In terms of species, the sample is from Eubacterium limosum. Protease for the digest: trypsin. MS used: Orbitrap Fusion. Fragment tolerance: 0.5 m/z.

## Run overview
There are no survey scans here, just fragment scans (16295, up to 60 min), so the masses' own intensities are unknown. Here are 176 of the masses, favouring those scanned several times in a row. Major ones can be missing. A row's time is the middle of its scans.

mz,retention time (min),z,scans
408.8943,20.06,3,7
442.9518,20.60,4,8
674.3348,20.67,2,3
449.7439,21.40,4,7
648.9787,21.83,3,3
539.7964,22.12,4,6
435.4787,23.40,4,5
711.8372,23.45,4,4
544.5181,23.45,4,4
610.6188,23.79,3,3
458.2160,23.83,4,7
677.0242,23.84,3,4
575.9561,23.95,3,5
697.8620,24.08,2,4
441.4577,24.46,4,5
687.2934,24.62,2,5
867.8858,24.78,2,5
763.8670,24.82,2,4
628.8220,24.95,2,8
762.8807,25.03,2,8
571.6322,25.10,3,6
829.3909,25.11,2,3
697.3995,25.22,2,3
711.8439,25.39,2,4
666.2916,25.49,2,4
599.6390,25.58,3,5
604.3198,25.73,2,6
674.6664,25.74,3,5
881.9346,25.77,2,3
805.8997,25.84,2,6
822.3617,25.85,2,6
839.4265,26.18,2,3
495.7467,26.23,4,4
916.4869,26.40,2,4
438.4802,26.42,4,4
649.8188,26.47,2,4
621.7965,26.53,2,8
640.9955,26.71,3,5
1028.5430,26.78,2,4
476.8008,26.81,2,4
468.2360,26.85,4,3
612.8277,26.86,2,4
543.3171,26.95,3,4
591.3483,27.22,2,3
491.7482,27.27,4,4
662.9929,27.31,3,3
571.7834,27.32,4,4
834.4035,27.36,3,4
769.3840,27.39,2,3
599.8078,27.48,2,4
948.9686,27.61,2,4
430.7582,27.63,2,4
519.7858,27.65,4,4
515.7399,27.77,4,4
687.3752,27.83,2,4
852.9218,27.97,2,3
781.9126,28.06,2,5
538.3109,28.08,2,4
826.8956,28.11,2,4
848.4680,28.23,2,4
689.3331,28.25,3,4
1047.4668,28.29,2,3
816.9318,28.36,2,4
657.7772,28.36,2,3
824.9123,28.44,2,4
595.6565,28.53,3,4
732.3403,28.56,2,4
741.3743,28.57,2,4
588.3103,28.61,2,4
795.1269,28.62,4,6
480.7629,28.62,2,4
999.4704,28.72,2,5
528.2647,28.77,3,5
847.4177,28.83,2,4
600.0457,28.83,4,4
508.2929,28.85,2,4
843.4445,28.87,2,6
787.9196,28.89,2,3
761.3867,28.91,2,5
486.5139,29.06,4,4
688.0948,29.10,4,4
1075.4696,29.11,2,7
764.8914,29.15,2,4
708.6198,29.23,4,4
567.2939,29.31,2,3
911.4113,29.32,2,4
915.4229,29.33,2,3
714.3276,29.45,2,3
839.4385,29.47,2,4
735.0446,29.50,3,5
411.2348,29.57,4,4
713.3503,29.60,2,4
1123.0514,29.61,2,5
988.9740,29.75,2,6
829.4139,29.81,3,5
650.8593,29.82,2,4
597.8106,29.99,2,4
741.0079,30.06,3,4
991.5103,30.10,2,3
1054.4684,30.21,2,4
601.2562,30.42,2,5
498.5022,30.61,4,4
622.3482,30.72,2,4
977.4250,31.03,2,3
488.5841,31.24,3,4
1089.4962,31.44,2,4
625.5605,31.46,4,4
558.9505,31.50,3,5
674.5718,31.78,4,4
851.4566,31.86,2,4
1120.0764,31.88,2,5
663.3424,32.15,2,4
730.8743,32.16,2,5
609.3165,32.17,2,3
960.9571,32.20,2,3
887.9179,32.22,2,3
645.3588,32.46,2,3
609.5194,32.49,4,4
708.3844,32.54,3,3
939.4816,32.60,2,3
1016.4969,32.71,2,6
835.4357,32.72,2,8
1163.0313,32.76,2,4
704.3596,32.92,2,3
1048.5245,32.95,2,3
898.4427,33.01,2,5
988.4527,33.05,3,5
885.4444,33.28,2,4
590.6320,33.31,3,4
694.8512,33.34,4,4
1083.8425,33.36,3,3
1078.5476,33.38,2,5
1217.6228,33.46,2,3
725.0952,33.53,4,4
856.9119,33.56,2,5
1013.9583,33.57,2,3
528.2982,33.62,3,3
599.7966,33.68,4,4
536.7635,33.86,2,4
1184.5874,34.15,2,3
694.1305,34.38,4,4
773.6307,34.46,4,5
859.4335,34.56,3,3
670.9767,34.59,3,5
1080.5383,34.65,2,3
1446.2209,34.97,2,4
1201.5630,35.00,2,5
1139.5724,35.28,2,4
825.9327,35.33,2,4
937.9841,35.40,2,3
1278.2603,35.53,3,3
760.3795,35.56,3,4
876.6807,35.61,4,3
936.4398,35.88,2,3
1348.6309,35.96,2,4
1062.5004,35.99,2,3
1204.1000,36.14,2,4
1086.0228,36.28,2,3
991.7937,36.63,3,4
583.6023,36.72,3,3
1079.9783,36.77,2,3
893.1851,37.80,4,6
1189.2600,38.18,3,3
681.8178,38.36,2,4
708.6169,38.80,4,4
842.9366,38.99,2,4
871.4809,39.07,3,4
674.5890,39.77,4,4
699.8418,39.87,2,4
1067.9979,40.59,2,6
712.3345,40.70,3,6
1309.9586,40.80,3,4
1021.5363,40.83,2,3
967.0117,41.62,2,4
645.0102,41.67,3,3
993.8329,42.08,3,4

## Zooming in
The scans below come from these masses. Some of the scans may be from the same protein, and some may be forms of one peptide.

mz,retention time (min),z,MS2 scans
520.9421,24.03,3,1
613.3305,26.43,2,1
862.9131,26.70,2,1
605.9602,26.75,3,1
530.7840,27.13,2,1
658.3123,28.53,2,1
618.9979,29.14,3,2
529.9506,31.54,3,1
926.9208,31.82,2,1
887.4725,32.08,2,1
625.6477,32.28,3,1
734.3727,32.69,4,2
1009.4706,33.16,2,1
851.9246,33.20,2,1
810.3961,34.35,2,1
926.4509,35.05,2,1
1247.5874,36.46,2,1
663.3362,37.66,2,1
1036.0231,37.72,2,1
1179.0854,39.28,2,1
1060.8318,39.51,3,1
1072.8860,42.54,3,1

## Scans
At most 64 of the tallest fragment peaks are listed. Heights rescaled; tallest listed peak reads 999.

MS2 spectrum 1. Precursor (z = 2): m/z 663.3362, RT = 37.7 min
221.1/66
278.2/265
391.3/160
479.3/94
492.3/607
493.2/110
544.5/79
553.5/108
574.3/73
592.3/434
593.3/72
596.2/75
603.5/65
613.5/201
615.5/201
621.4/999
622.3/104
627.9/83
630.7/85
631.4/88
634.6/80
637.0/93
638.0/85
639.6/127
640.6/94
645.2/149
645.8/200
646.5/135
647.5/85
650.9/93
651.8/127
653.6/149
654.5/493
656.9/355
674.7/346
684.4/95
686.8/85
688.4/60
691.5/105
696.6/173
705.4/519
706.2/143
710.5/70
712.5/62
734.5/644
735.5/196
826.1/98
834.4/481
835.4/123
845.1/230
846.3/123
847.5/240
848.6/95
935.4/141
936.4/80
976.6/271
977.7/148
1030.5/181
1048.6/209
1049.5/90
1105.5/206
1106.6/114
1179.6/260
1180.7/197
Peak annotations: y2 +MK (278.2); y3 +L (391.3); y4 +T (492.3); y5 +E (621.4); y6 +I (734.5); y7 +L (847.5); y8 +E (976.6); y9 +E (1105.5); y9++ (553.5); b2 +GY (221.1); b4 +EE (479.3); b5 +L (592.3); b6 +I (705.4); b7 +E (834.4); b8 +T (935.4); b9 +L (1048.6); b10 +M (1179.6); y5-H2O (603.5); y9-H2O++ (544.5); b5-H2O (574.3); b6-NH3 (688.4); b9-H2O (1030.5); parent-H2O++ (654.5); y4 iso1 (493.2); b5 iso1 (593.3); y5 iso1 (622.3); b6 iso1 (706.2); y6 iso1 (735.5); b7 iso1 (835.4); y7 iso1 (848.6); b8 iso1 (936.4); y8 iso1 (977.7); b9 iso1 (1049.5); y9 iso1 (1106.6); b10 iso1 (1180.7)
Top candidate: GYEELIETLMK
Certainty: 99%

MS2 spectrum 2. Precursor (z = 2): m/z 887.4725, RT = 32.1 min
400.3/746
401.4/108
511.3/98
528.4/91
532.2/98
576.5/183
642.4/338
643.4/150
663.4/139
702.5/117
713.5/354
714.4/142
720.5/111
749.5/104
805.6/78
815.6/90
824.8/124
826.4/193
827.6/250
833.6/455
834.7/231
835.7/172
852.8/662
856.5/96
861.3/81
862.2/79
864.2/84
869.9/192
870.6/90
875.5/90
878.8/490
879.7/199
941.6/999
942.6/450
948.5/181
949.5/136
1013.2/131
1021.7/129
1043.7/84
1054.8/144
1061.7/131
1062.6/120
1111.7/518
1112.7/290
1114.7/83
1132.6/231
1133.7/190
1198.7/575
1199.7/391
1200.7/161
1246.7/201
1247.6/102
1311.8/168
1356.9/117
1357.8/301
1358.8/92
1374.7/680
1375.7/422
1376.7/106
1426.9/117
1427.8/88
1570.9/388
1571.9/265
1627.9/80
Peak annotations: y4 (400.3); y5 +Q (528.4); y6 +N (642.4); y7 +A (713.5); y8 +L (826.4); y9 +D (941.6); y10 +I (1054.8); y11 +G (1111.7); y12 +S (1198.7); y13 +L (1311.8); y14 +D (1426.9); y15++ +A (749.5); b5 (576.5); b6 +S (663.4); b7 +G (720.5); b8 +I (833.6); b9 +D (948.5); b10 +L (1061.7); b11 +A (1132.6); b12 +N (1246.7); b13 +Q (1374.7); b15 +PV (1570.9); b16 +G (1627.9); y5-NH3 (511.3); b7-H2O (702.5); b8-H2O (815.6); b10-H2O (1043.7); b11-H2O (1114.7); a8 (805.6); parent-H2O++ (878.8); y4 iso1 (401.4); y6 iso1 (643.4); y7 iso1 (714.4); b8 iso1 (834.7); y9 iso1 (942.6); b9 iso1 (949.5); y11 iso1 (1112.7); b11 iso1 (1133.7); y12 iso1 (1199.7); b12 iso1 (1247.6); b13 iso1 (1375.7); y14 iso1 (1427.8); b15 iso1 (1571.9)
Top candidate: YLADLSGIDLANQPVGK
Certainty: 99%

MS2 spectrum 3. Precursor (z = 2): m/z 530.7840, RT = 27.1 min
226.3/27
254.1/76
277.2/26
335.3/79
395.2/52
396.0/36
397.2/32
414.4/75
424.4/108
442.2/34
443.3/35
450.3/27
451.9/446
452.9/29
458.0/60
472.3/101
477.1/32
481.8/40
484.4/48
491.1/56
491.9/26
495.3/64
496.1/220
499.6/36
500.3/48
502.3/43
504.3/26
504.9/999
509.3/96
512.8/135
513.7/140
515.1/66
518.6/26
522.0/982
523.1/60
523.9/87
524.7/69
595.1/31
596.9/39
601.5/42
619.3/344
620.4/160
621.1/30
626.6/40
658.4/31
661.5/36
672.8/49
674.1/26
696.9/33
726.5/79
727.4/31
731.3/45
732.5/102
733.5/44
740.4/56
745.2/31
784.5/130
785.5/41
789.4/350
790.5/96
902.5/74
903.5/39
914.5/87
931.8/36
Peak annotations: y3 +GMK (335.3); y4 +H (472.3); y5 +F (619.3); y6 +I (732.5); y7 +G (789.4); y8 +L (902.5); y8++ (451.9); b7 (726.5); b9 +GM (914.5); b5-H2O (424.4); parent-H2O++ (522.0); y5 iso1 (620.4); b7 iso1 (727.4); y6 iso1 (733.5); y7 iso1 (790.5); y8 iso1 (903.5)
Top candidate: GTLGIFHGMK
Certainty: 99%

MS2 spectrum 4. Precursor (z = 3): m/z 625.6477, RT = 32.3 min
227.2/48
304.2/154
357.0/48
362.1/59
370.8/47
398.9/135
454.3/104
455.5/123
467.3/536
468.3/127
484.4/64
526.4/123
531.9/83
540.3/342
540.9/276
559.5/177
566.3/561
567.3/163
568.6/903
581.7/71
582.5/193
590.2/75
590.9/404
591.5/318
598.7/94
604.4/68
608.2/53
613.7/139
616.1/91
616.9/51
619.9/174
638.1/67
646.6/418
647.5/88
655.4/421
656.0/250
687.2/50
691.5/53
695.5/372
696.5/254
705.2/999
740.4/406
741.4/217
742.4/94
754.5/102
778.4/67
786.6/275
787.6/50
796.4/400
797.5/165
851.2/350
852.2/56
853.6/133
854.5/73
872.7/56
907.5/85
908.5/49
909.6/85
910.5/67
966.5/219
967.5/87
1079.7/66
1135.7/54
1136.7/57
Peak annotations: y2 +ER (304.2); y3 +Y (467.3); y4 +V (566.3); y5 +E (695.5); y6 +T (796.4); y6++ (398.9); y7 +I (909.6); y7++ (455.5); y9 +PE (1135.7); y9++ (568.6); b6 (740.4); b6++ (370.8); b8 +PE (966.5); b9 +I (1079.7); b9++ (540.3); b10++ +T (590.9); b11++ +E (655.4); b12++ +V (705.2); b13++ +Y (786.6); b14++ +E (851.2); y6-H2O (778.4); y9-H2O++ (559.5); y10-H2O++ (616.1); b11-H2O++ (646.6); parent-H2O+++ (619.9); y3 iso1 (468.3); y4 iso1 (567.3); b6 iso1 (741.4); y6 iso1 (797.5); b8 iso1 (967.5)
Top candidate: LHFDNLPEITEVYER
Certainty: 99%

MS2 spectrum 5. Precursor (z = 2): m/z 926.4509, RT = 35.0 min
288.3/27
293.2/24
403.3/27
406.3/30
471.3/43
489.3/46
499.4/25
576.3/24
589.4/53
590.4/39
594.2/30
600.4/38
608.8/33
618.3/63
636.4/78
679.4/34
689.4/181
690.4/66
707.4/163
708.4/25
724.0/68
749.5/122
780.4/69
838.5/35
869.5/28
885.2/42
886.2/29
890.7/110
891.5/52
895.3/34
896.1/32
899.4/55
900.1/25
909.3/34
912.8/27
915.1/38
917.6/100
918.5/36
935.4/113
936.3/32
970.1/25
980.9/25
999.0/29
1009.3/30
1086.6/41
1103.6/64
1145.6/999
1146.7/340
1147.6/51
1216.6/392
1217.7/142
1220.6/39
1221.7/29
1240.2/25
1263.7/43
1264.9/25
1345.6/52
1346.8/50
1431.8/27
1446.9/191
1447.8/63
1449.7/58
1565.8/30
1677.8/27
Peak annotations: y2 +LR (288.3); y3 +D (403.3); y5 +SV (589.4); y6 +C[+57.0215] (749.5); y7 +W (935.4); y9 +PI (1145.6); y10 +A (1216.6); y11 +E (1345.6); y12 +T (1446.9); y12++ (724.0); y13++ +I (780.4); b2 +EY (293.2); b3 +I (406.3); b5 +TE (636.4); b6 +A (707.4); b9 +PIW (1103.6); b10 +C[+57.0215] (1263.7); b12 +SV (1449.7); b14 +DL (1677.8); b4-H2O (489.3); b5-H2O (618.3); b6-H2O (689.4); b8-H2O (899.4); b12-H2O (1431.8); a6 (679.4); b6 iso1 (708.4); y7 iso1 (936.3); y9 iso1 (1146.7); y10 iso1 (1217.7); b10 iso1 (1264.9); y11 iso1 (1346.8); y12 iso1 (1447.8)
Top candidate: EYITEAPIWC[+57.0215]SVDLR
Certainty: 99%

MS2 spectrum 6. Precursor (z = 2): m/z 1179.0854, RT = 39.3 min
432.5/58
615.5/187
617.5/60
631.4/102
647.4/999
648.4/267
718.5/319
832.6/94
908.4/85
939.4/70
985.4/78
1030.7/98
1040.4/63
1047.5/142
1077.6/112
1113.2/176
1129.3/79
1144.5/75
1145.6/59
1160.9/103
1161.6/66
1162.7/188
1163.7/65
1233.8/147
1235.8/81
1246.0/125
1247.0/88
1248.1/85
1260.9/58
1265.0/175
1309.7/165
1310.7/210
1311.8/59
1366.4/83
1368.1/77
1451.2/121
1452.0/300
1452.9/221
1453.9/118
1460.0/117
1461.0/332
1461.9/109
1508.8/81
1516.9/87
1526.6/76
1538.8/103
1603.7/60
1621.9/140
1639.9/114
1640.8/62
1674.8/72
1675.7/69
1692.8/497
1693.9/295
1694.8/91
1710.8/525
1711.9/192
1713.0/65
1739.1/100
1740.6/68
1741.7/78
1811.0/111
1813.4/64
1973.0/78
Peak annotations: y5 (647.4); y6 +A (718.5); y9 +TDL (1047.5); y10 +D (1162.7); y11 +F (1309.7); y15 (1739.1); y17 +YA (1973.0); b12 (1310.7); b14 +TD (1526.6); b15 +L (1639.9); b16 +A (1710.8); y10-H2O (1144.5); b14-H2O (1508.8); b15-H2O (1621.9); b16-H2O (1692.8); b10-H2O or y9-NH3 (1030.7); y5 iso1 (648.4); y10 iso1 (1163.7); b12 iso1 (1311.8); b15 iso1 (1640.8); b16-H2O iso1 (1693.9); b16 iso1 (1711.9)
Top candidate: IATVYASNDLFDTDLAPLFDR
Certainty: 90%

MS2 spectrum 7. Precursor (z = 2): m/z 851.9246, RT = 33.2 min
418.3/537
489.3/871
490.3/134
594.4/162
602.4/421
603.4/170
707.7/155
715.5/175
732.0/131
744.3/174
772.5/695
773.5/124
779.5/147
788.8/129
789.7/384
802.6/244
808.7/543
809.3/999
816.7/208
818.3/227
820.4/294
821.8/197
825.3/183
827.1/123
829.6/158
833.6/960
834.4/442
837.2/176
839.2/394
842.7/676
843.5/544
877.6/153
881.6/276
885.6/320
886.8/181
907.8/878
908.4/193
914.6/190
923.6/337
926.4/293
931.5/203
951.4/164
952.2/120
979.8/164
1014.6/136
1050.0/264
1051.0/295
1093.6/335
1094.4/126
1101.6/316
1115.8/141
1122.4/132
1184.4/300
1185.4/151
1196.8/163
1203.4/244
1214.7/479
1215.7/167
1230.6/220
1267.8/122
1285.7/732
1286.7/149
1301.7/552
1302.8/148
Peak annotations: y4 (418.3); y5 +A (489.3); y6 +L (602.4); y7 +L (715.5); y8 +G (772.5); y9 +L (885.6); y10 +E (1014.6); y11 +T (1115.8); y12 +D (1230.6); y13 +A (1301.7); b8 (818.3); b9 +L (931.5); b11 +GL (1101.6); b12 +L (1214.7); b13 +A (1285.7); b13-H2O (1267.8); parent-H2O++ (842.7); y5 iso1 (490.3); y6 iso1 (603.4); y8 iso1 (773.5); b12 iso1 (1215.7); b13 iso1 (1286.7); y13 iso1 (1302.8)
Top candidate: GC[+57.0215]AIADTELGLLAGADR
Certainty: 99%

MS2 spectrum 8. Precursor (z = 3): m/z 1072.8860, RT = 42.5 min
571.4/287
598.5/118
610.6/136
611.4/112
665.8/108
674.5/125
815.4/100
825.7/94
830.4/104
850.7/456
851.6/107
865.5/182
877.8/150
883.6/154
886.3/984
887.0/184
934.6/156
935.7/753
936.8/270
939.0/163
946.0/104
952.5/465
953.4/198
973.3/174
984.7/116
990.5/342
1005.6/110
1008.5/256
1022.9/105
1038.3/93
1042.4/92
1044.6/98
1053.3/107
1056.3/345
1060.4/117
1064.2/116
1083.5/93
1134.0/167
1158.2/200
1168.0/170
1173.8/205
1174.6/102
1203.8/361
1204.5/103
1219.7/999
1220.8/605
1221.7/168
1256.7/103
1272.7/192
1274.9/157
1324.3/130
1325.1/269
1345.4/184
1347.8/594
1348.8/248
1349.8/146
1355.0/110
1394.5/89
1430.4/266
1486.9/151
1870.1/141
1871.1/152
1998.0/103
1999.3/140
Peak annotations: y7 (865.5); y8 +S (952.5); y11 +PAV (1219.7); y11++ (610.6); y12 +Q (1347.8); y12++ (674.5); y18++ (973.3); y19++ +V (1022.9); b12 (1272.7); b16++ (850.7); b17++ +A (886.3); b18 +V (1870.1); b18++ (935.7); b19 +Q (1998.0); b21++ +PA (1083.5); b19-H2O++ (990.5); y8 iso1 (953.4); y11 iso1 (1220.8); y12 iso1 (1348.8); b18 iso1 (1871.1)
Top candidate: IANDLGFEAEIVNLEAAVQPAVSGLDYLER
Certainty: 90%

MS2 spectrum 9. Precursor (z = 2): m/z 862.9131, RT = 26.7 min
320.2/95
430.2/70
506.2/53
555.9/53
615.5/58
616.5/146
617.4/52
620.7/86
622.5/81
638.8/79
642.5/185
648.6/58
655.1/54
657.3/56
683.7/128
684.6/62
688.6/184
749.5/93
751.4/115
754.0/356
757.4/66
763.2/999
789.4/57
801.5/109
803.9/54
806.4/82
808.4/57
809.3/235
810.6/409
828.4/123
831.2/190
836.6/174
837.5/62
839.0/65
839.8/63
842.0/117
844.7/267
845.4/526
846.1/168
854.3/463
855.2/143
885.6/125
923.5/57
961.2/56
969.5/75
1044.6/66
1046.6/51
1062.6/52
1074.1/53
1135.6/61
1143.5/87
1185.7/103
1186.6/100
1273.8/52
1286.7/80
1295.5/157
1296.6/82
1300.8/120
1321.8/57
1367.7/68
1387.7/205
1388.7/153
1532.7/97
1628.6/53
Peak annotations: y4 (430.2); y6 +LV (642.5); y7 +D (757.4); y8 +Q (885.6); y11 +GNE (1185.7); y12 +D (1300.8); y13 +S (1387.7); y14++ +H (763.2); b12 (1295.5); y10-H2O++ (555.9); y14-H2O++ (754.0); b3-H2O (320.2); b15-H2O (1532.7); parent-H2O++ (854.3); b12 iso1 (1296.6); y13 iso1 (1388.7)
Top candidate: AEHSDGNEQDLVAALR
Certainty: 99%

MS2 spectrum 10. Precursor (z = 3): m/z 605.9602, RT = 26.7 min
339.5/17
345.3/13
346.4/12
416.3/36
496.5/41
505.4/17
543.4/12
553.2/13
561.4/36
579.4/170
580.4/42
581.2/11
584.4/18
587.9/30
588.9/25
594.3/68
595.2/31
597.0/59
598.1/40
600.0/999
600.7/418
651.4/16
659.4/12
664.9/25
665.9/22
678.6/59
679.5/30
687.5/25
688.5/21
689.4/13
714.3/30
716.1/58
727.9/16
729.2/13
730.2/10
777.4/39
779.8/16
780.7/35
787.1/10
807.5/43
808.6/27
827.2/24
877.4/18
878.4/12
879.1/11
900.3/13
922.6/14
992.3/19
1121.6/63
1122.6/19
Peak annotations: y4 (416.3); y5 +Y (579.4); y6 +V (678.6); y7 +E (807.5); y11++ (664.9); b6-NH3 (714.3); b9-NH3 (1121.6); parent-H2O+++ (600.0); y5 iso1 (580.4); y6 iso1 (679.5); y7 iso1 (808.6); b9-NH3 iso1 (1122.6)
Top candidate: QETEKDYDEVYAVVK
Certainty: 99%

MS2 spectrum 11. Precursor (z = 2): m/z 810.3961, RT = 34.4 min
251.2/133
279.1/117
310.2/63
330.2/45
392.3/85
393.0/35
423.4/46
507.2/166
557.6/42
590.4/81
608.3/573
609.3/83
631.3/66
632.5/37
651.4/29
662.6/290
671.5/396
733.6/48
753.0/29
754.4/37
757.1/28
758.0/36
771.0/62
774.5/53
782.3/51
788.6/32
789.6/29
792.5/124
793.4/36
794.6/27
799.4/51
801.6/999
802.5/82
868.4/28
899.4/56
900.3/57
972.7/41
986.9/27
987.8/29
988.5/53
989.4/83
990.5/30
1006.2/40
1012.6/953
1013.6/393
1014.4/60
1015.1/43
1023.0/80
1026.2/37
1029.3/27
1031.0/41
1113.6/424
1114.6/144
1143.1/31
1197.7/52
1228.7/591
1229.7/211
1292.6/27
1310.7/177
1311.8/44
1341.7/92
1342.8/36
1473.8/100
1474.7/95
Peak annotations: y2 +YK (310.2); y3 +I (423.4); y5 +DL (651.4); y8 +PYT (1012.6); y9 +T (1113.6); y10 +D (1228.7); y11 +L (1341.7); y11++ (671.5); y12++ +Y (753.0); b2 +DY (279.1); b3 +L (392.3); b4 +D (507.2); b5 +T (608.3); b7 +PY (868.4); b10 +TDL (1197.7); b11 +I (1310.7); b12 +Y (1473.8); y11-H2O++ (662.6); b5-H2O (590.4); b11-H2O (1292.6); a2 (251.2); parent-H2O++ (801.6); b5 iso1 (609.3); y8 iso1 (1013.6); y9 iso1 (1114.6); y10 iso1 (1229.7); b11 iso1 (1311.8); y11 iso1 (1342.8); b12 iso1 (1474.7)
Top candidate: DYLDTPYTDLIYK
Certainty: 99%

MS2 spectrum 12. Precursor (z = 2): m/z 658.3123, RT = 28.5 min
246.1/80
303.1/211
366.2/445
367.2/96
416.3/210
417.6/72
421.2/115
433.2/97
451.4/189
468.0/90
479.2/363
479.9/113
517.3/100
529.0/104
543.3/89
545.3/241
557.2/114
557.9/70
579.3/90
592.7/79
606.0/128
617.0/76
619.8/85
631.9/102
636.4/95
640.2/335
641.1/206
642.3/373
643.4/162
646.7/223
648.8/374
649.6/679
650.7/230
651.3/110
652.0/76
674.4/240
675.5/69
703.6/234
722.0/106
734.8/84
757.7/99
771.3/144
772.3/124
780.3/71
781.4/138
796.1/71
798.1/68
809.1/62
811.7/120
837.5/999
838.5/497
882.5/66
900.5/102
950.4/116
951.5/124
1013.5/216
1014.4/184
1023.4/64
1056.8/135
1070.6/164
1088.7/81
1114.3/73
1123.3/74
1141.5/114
Peak annotations: y2 +AR (246.1); y3 +G (303.1); y4 +I (416.3); y5 +E (545.3); y6 +E (674.4); y7 +Y (837.5); y8 +I (950.4); b3 +SDY (366.2); b4 +I (479.2); b5 +Y (642.3); b6 +E (771.3); b7 +E (900.5); b8 +I (1013.5); b9 +G (1070.6); b10 +A (1141.5); b7-H2O (882.5); parent-H2O++ (649.6); b3 iso1 (367.2); b5 iso1 (643.4); y6 iso1 (675.5); y7 iso1 (838.5)
Top candidate: SDYIYEEIGAR
Certainty: 99%

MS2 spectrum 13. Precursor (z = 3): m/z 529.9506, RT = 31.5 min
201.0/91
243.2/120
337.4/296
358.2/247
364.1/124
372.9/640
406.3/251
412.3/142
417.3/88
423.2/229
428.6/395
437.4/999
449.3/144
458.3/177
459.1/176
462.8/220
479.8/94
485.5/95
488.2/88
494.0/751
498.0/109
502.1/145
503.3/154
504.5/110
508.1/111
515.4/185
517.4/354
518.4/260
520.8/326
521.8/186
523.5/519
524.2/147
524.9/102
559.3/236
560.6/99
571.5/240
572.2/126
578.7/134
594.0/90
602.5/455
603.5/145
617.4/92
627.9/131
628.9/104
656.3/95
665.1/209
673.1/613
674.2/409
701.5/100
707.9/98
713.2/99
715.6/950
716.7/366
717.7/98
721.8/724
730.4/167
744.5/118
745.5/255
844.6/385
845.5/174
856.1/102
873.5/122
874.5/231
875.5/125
Peak annotations: y4 (488.2); y5 +N (602.5); y6 +L (715.6); y7 +E (844.6); y8++ +A (458.3); y9++ +N (515.4); y12++ +PAF (673.1); y13++ +D (730.4); b4 (412.3); b5 +F (559.3); b6++ +N (337.4); b7 +A (744.5); b7++ (372.9); b8 +E (873.5); b8++ (437.4); b9++ +L (494.0); b12++ +NDL (665.1); b13++ +L (721.8); parent-H2O+++ (524.2); y5 iso1 (603.5); y6 iso1 (716.7); y7 iso1 (845.5)
Top candidate: KDPAFNAELNDLLK
Certainty: 99%

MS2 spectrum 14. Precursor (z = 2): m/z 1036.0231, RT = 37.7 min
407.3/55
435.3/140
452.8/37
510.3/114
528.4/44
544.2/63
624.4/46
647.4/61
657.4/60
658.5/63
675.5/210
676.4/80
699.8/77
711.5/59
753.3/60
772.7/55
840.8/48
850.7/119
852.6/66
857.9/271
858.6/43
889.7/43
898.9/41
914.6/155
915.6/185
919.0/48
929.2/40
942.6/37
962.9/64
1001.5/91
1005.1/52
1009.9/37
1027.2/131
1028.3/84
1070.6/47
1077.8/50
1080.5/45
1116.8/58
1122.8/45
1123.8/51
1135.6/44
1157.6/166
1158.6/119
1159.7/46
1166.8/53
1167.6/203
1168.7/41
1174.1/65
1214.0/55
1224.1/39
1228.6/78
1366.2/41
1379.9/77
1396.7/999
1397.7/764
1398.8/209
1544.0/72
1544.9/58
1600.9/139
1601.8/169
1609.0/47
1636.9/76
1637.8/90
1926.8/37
Peak annotations: y3 +FLR (435.3); y5 +YI (711.5); y8 +ETE (1070.6); y9 +S (1157.6); y10 +A (1228.6); y12 +PA (1396.7); y13 +F (1544.0); y14 +G (1600.9); y15++ +V (850.7); b5 (528.4); b6 +F (675.5); b9 +PAA (914.6); b10 +S (1001.5); b15 (1636.9); b5-H2O (510.3); b6-H2O (657.4); a6 (647.4); parent-H2O++ (1027.2); b6 iso1 (676.4); y9 iso1 (1158.6); y12 iso1 (1397.7); y13 iso1 (1544.9); y14 iso1 (1601.8); b15 iso1 (1637.8)
Top candidate: EIEVGFPAASETEYIFLR
Certainty: 99%

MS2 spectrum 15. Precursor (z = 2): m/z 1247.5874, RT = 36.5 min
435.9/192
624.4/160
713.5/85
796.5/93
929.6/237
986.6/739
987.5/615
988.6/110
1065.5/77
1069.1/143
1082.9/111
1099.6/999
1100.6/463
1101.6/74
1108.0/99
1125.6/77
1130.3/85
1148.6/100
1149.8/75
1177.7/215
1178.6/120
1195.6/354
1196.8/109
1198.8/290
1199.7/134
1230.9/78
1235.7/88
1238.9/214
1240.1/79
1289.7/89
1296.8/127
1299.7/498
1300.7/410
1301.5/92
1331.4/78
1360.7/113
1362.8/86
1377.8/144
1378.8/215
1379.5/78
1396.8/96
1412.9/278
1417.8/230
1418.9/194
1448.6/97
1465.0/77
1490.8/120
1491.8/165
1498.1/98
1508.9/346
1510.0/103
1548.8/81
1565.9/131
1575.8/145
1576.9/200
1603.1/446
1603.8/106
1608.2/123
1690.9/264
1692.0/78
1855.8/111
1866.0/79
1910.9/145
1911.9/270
Peak annotations: y5 (713.5); y7 +SE (929.6); y8 +G (986.6); y9 +L (1099.6); y10 +V (1198.8); y11 +T (1299.7); y12 +I (1412.9); y13 +Y (1575.8); y14 +D (1690.9); y16 +GY (1910.9); b11 (1195.6); b12 +T (1296.8); b14 +VL (1508.9); b15 +G (1565.9); b7-NH3 (624.4); b10-NH3 (1065.5); b11-H2O (1177.7); b13-H2O (1377.8); b13-NH3 (1378.8); b14-H2O (1490.8); b14-NH3 (1491.8); b15-NH3 (1548.8); parent-H2O++ (1238.9); y9 iso1 (1100.6); b11 iso1 (1196.8); y10 iso1 (1199.7); y11 iso1 (1300.7); b14 iso1 (1510.0); y14 iso1 (1692.0)
Top candidate: QAAEALGYDYITVLGSEDYYPR
Certainty: 90%

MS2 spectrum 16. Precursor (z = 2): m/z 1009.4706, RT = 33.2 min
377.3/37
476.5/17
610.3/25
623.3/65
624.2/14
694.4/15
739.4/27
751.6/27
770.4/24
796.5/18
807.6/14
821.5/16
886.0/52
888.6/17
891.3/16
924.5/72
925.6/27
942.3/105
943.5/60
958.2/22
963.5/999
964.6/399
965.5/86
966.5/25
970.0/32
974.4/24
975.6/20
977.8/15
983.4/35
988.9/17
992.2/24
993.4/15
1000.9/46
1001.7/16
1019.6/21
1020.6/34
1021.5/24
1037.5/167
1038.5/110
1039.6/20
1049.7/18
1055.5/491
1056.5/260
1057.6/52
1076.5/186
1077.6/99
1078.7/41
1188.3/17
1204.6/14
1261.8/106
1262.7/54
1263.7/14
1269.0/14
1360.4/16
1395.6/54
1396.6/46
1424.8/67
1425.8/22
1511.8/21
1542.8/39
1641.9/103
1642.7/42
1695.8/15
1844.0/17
Peak annotations: y3 +AMR (377.3); y5 +FV (623.3); y6 +A (694.4); y7 +G (751.6); y9 +PD (963.5); y10 +I (1076.5); y12 +GQ (1261.8); y13 +Y (1424.8); y14 +S (1511.8); b8 (942.3); b9 +I (1055.5); b13 (1395.6); b14 +F (1542.8); b15 +V (1641.9); b6-H2O (739.4); b8-H2O (924.5); b9-H2O (1037.5); y5 iso1 (624.2); b8 iso1 (943.5); y9 iso1 (964.6); b9 iso1 (1056.5); y10 iso1 (1077.6); y12 iso1 (1262.7); b13 iso1 (1396.6); y13 iso1 (1425.8); b15 iso1 (1642.7)
Top candidate: TFEESYGQIPDGAFVAMR
Certainty: 99%

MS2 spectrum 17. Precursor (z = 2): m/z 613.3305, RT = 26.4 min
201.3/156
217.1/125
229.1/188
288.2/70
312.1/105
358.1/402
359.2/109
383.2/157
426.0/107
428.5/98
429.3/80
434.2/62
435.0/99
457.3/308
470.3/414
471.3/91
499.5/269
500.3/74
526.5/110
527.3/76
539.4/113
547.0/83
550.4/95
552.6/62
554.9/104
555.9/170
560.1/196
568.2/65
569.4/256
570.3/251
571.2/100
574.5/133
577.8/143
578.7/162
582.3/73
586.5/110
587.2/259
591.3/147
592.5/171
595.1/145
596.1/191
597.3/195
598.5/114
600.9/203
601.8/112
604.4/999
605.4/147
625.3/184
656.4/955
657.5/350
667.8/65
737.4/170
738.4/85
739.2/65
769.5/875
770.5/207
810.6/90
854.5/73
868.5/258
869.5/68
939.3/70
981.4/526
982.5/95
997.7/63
Peak annotations: y2 +HR (312.1); y3 +A (383.2); y4 +S (470.3); y5 +V (569.4); y6 +S (656.4); y7 +L (769.5); y8 +V (868.5); y8++ (435.0); y9 +E (997.7); y9++ (499.5); y10++ +L (555.9); b2 +DL (229.1); b3 +E (358.1); b4 +V (457.3); b10++ (526.5); parent-H2O++ (604.4); b3 iso1 (359.2); y4 iso1 (471.3); y6 iso1 (657.5); y7 iso1 (770.5); y8 iso1 (869.5)
Top candidate: DLEVLSVSAHR
Certainty: 99%

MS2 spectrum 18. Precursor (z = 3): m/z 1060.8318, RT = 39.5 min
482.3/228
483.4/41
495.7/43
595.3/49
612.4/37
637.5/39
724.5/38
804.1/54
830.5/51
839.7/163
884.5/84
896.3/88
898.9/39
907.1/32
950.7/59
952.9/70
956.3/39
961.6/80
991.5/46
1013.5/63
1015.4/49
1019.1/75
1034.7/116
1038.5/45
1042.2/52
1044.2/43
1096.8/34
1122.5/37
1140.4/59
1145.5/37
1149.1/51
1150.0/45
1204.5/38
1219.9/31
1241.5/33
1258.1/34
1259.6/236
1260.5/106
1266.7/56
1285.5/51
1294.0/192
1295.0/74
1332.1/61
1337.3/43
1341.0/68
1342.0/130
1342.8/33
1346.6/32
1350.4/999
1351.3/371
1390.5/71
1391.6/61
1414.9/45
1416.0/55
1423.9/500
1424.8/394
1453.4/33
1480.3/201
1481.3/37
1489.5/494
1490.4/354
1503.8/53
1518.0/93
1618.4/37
Peak annotations: y4 (482.3); y5 +I (595.3); y6 +E (724.5); y7 +C[+57.0215] (884.5); y8 +E (1013.5); y10 +DM (1259.6); y11 +M (1390.5); y12 +L (1503.8); b18++ (804.1); b19++ +A (839.7); b20++ +L (896.3); b21++ +M (961.6); b22++ +D (1019.1); b24++ +ME (1149.1); b26++ +C[+57.0215]E (1294.0); b27++ +I (1350.4); b28++ +F (1423.9); b29++ +M (1489.5); b30++ +G (1518.0); b19-H2O++ (830.5); b27-NH3++ (1342.0); b29-H2O++ (1480.3); y4 iso1 (483.4); y10 iso1 (1260.5); y11 iso1 (1391.6)
Top candidate: VIAETGAGQHGVATATAAALMDMEC[+57.0215]EIFMGK
Certainty: 90%

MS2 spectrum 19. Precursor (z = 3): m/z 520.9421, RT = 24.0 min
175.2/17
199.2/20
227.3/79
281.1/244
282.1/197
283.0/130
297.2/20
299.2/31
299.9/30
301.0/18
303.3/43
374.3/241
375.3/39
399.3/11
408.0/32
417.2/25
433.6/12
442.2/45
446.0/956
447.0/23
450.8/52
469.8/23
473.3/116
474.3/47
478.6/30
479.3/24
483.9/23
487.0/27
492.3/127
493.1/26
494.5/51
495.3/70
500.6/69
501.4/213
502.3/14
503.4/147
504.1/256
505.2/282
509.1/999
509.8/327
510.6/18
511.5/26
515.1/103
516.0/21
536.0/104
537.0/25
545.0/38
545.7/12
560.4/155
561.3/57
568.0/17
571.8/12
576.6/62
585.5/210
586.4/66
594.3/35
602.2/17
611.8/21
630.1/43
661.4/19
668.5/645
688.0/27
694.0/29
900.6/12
Peak annotations: y2 +QR (303.3); y3 +A (374.3); y4 +V (473.3); y5 +S (560.4); y5++ (281.1); y12++ (688.0); b8++ (450.8); b9++ +T (501.4); b10++ +S (545.0); b11++ +V (594.3); b13++ +AQ (694.0); b11-H2O++ (585.5); b9-H2O++ or y13+++ (492.3); parent-H2O+++ (515.1); y3 iso1 (375.3); y4 iso1 (474.3); y5 iso1 (561.3)
Top candidate: SVVHLYNSTSVAQR
Certainty: 99%

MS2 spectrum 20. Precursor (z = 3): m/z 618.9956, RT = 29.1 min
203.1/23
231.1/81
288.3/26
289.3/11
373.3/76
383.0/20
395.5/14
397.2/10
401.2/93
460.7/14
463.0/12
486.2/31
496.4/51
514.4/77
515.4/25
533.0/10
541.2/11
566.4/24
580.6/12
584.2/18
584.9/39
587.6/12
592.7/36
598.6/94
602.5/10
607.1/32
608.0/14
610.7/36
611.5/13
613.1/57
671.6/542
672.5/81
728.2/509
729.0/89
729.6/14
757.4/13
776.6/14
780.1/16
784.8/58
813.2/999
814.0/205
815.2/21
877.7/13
Peak annotations: y13++ (671.6); y14++ +I (728.2); y15++ +I (784.8); y16++ +G (813.2); b2 +TE (231.1); b3 +G (288.3); b4 +I (401.2); b5 +I (514.4); b5-H2O (496.4); a2 (203.1); a4 (373.3); parent-H2O+++ (613.1); b5 iso1 (515.4)
Top candidate: TEGIIPAVESAHAVAYAR
Certainty: 90%

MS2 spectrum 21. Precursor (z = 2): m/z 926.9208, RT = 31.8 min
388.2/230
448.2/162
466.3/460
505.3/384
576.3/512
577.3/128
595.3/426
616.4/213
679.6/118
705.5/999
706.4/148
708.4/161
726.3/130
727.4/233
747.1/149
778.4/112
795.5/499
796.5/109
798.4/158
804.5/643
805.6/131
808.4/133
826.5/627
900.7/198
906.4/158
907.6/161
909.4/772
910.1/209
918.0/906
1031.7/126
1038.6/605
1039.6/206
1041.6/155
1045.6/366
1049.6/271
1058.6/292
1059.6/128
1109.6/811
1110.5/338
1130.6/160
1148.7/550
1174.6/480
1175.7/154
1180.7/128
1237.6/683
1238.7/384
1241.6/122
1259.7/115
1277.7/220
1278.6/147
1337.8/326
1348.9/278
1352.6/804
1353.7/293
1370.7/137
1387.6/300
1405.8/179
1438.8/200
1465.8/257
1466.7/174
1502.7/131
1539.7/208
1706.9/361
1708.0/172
Peak annotations: y4 (466.3); y5 +E (595.3); y6 +L (708.4); y7 +S (795.5); y9 +NE (1038.6); y10 +A (1109.6); y11 +A (1180.7); y12 +G (1237.6); y13 +D (1352.6); y14 +L (1465.8); y15++ +W (826.5); b3 +NSW (388.2); b5 +LD (616.4); b10 (1058.6); b13 +SLE (1387.6); b14 +N[+0.9840] (1502.7); b16 +GF (1706.9); y4-H2O (448.2); y7-NH3 (778.4); y8-NH3 (907.6); b7-H2O (726.3); b7-NH3 (727.4); b8-NH3 (798.4); b12-NH3 (1241.6); b13-NH3 (1370.7); parent-H2O++ (918.0); y7 iso1 (796.5); y9 iso1 (1039.6); b10 iso1 (1059.6); y10 iso1 (1110.5); y12 iso1 (1238.7); y13 iso1 (1353.7); y14 iso1 (1466.7); b16 iso1 (1708.0)
Top candidate: NSWLDGAANESLEN[+0.9840]GFK
Certainty: 95%

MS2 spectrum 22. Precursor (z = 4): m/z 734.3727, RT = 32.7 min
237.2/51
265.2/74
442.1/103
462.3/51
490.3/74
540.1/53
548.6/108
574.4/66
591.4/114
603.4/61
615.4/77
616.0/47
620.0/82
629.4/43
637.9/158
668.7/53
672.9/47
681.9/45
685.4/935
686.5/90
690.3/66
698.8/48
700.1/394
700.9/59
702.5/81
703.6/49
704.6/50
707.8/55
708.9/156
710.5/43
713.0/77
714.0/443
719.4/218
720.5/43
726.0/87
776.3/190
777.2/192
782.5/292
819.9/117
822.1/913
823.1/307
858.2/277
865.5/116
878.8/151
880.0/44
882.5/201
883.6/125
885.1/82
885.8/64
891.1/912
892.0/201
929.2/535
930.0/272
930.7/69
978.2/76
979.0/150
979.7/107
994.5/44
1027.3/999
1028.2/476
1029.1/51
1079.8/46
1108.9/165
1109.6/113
Peak annotations: y11++ (708.9); y13++ +PE (822.1); y13+++ (548.6); y14++ +L (878.8); y15++ +T (929.2); y15+++ (620.0); y17++ +PV (1027.3); y17+++ (685.4); y18++ +Y (1108.9); y19+++ +Q (782.5); y20+++ +I (819.9); y22+++ +VN (891.1); b2 +TY (265.2); b5 +VNI (591.4); b6 +Q (719.4); b7 +Y (882.5); b8 +P (979.7); b6-NH3 (702.5); b7-NH3 (865.5); a2 (237.2); b6 iso1 (720.5); b7 iso1 (883.6)
Top candidate: TYVNIQYPVTLPEYHFEQVSEHIK
Certainty: 99%

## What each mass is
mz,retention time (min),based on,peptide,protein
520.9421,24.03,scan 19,SVVHLYNSTSVAQR,leuA
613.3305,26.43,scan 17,DLEVLSVSAHR,Bacterial toxin RNase RnlA/LsoA DBD domain-containing protein (A0ABT5UIH3)
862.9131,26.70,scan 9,AEHSDGNEQDLVAALR,N-acetyltransferase (A0AAC9QUP2)
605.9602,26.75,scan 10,QETEKDYDEVYAVVK,N-acetyltransferase (A0AAC9QUP2)
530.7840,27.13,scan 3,GTLGIFHGMK,trpB
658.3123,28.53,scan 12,SDYIYEEIGAR,UvrD-like helicase C-terminal domain-containing protein (A0AAC9QV13)
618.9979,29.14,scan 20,TEGIIPAVESAHAVAYAR,trpB
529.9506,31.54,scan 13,KDPAFNAELNDLLK,trpB
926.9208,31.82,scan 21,NSWLDGAANESLEN[+0.9840]GFK,Bacterial toxin RNase RnlA/LsoA DBD domain-containing protein (A0ABT5UIH3)
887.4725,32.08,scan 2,YLADLSGIDLANQPVGK,Bacterial toxin RNase RnlA/LsoA DBD domain-containing protein (A0ABT5UIH3)
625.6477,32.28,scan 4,LHFDNLPEITEVYER,leuA
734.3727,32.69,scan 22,TYVNIQYPVTLPEYHFEQVSEHIK,leuA
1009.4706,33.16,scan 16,TFEESYGQIPDGAFVAMR,Cyclase (A0AAC9QWL1)
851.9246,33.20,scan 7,GC[+57.0215]AIADTELGLLAGADR,leuA
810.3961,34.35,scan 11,DYLDTPYTDLIYK,leuA
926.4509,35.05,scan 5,EYITEAPIWC[+57.0215]SVDLR,leuA
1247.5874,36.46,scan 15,QAAEALGYDYITVLGSEDYYPR,N-acetyltransferase (A0AAC9QUP2)
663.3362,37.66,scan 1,GYEELIETLMK,Bacterial toxin RNase RnlA/LsoA DBD domain-containing protein (A0ABT5UIH3)
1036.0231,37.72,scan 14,EIEVGFPAASETEYIFLR,leuA
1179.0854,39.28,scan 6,IATVYASNDLFDTDLAPLFDR,Bacterial toxin RNase RnlA/LsoA DBD domain-containing protein (A0ABT5UIH3)
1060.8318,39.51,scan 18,VIAETGAGQHGVATATAAALMDMEC[+57.0215]EIFMGK,trpB
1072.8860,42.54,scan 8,IANDLGFEAEIVNLEAAVQPAVSGLDYLER,UvrD-like helicase C-terminal domain-containing protein (A0AAC9QV13)

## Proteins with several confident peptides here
- Scans 1, 2, 6, 17 and 21: 5 peptides of Bacterial toxin RNase RnlA/LsoA DBD domain-containing protein (PTZ04_00430, A0ABT5UIH3). These scans cover residues 55-65, 78-88, 123-143, 308-324 and 438-454 of its 537 residues.
- Scans 3, 13, 18 and 20: 4 peptides of Tryptophan synthase beta chain (trpB, A0ABT5UJV6). These scans cover residues 34-47, 104-134, 272-281 and 340-357 of its 394 residues.
- Scans 4, 5, 7, 11, 14, 19 and 22: 7 peptides of 2-isopropylmalate synthase (leuA, A0AAC9QT71). These scans cover residues 25-39, 68-85, 123-136, 249-265, 298-312, 435-458 and 489-501 of its 552 residues.
- Scans 8 and 12: 2 peptides of UvrD-like helicase C-terminal domain-containing protein (B2M23_11850, A0AAC9QV13). These scans cover residues 18-28 and 258-287 of its 1123 residues.
- Scans 9, 10 and 15: 3 peptides of N-acetyltransferase (B2M23_11035, A0AAC9QUP2). These scans cover residues 5-19, 25-40 and 102-123 of its 169 residues.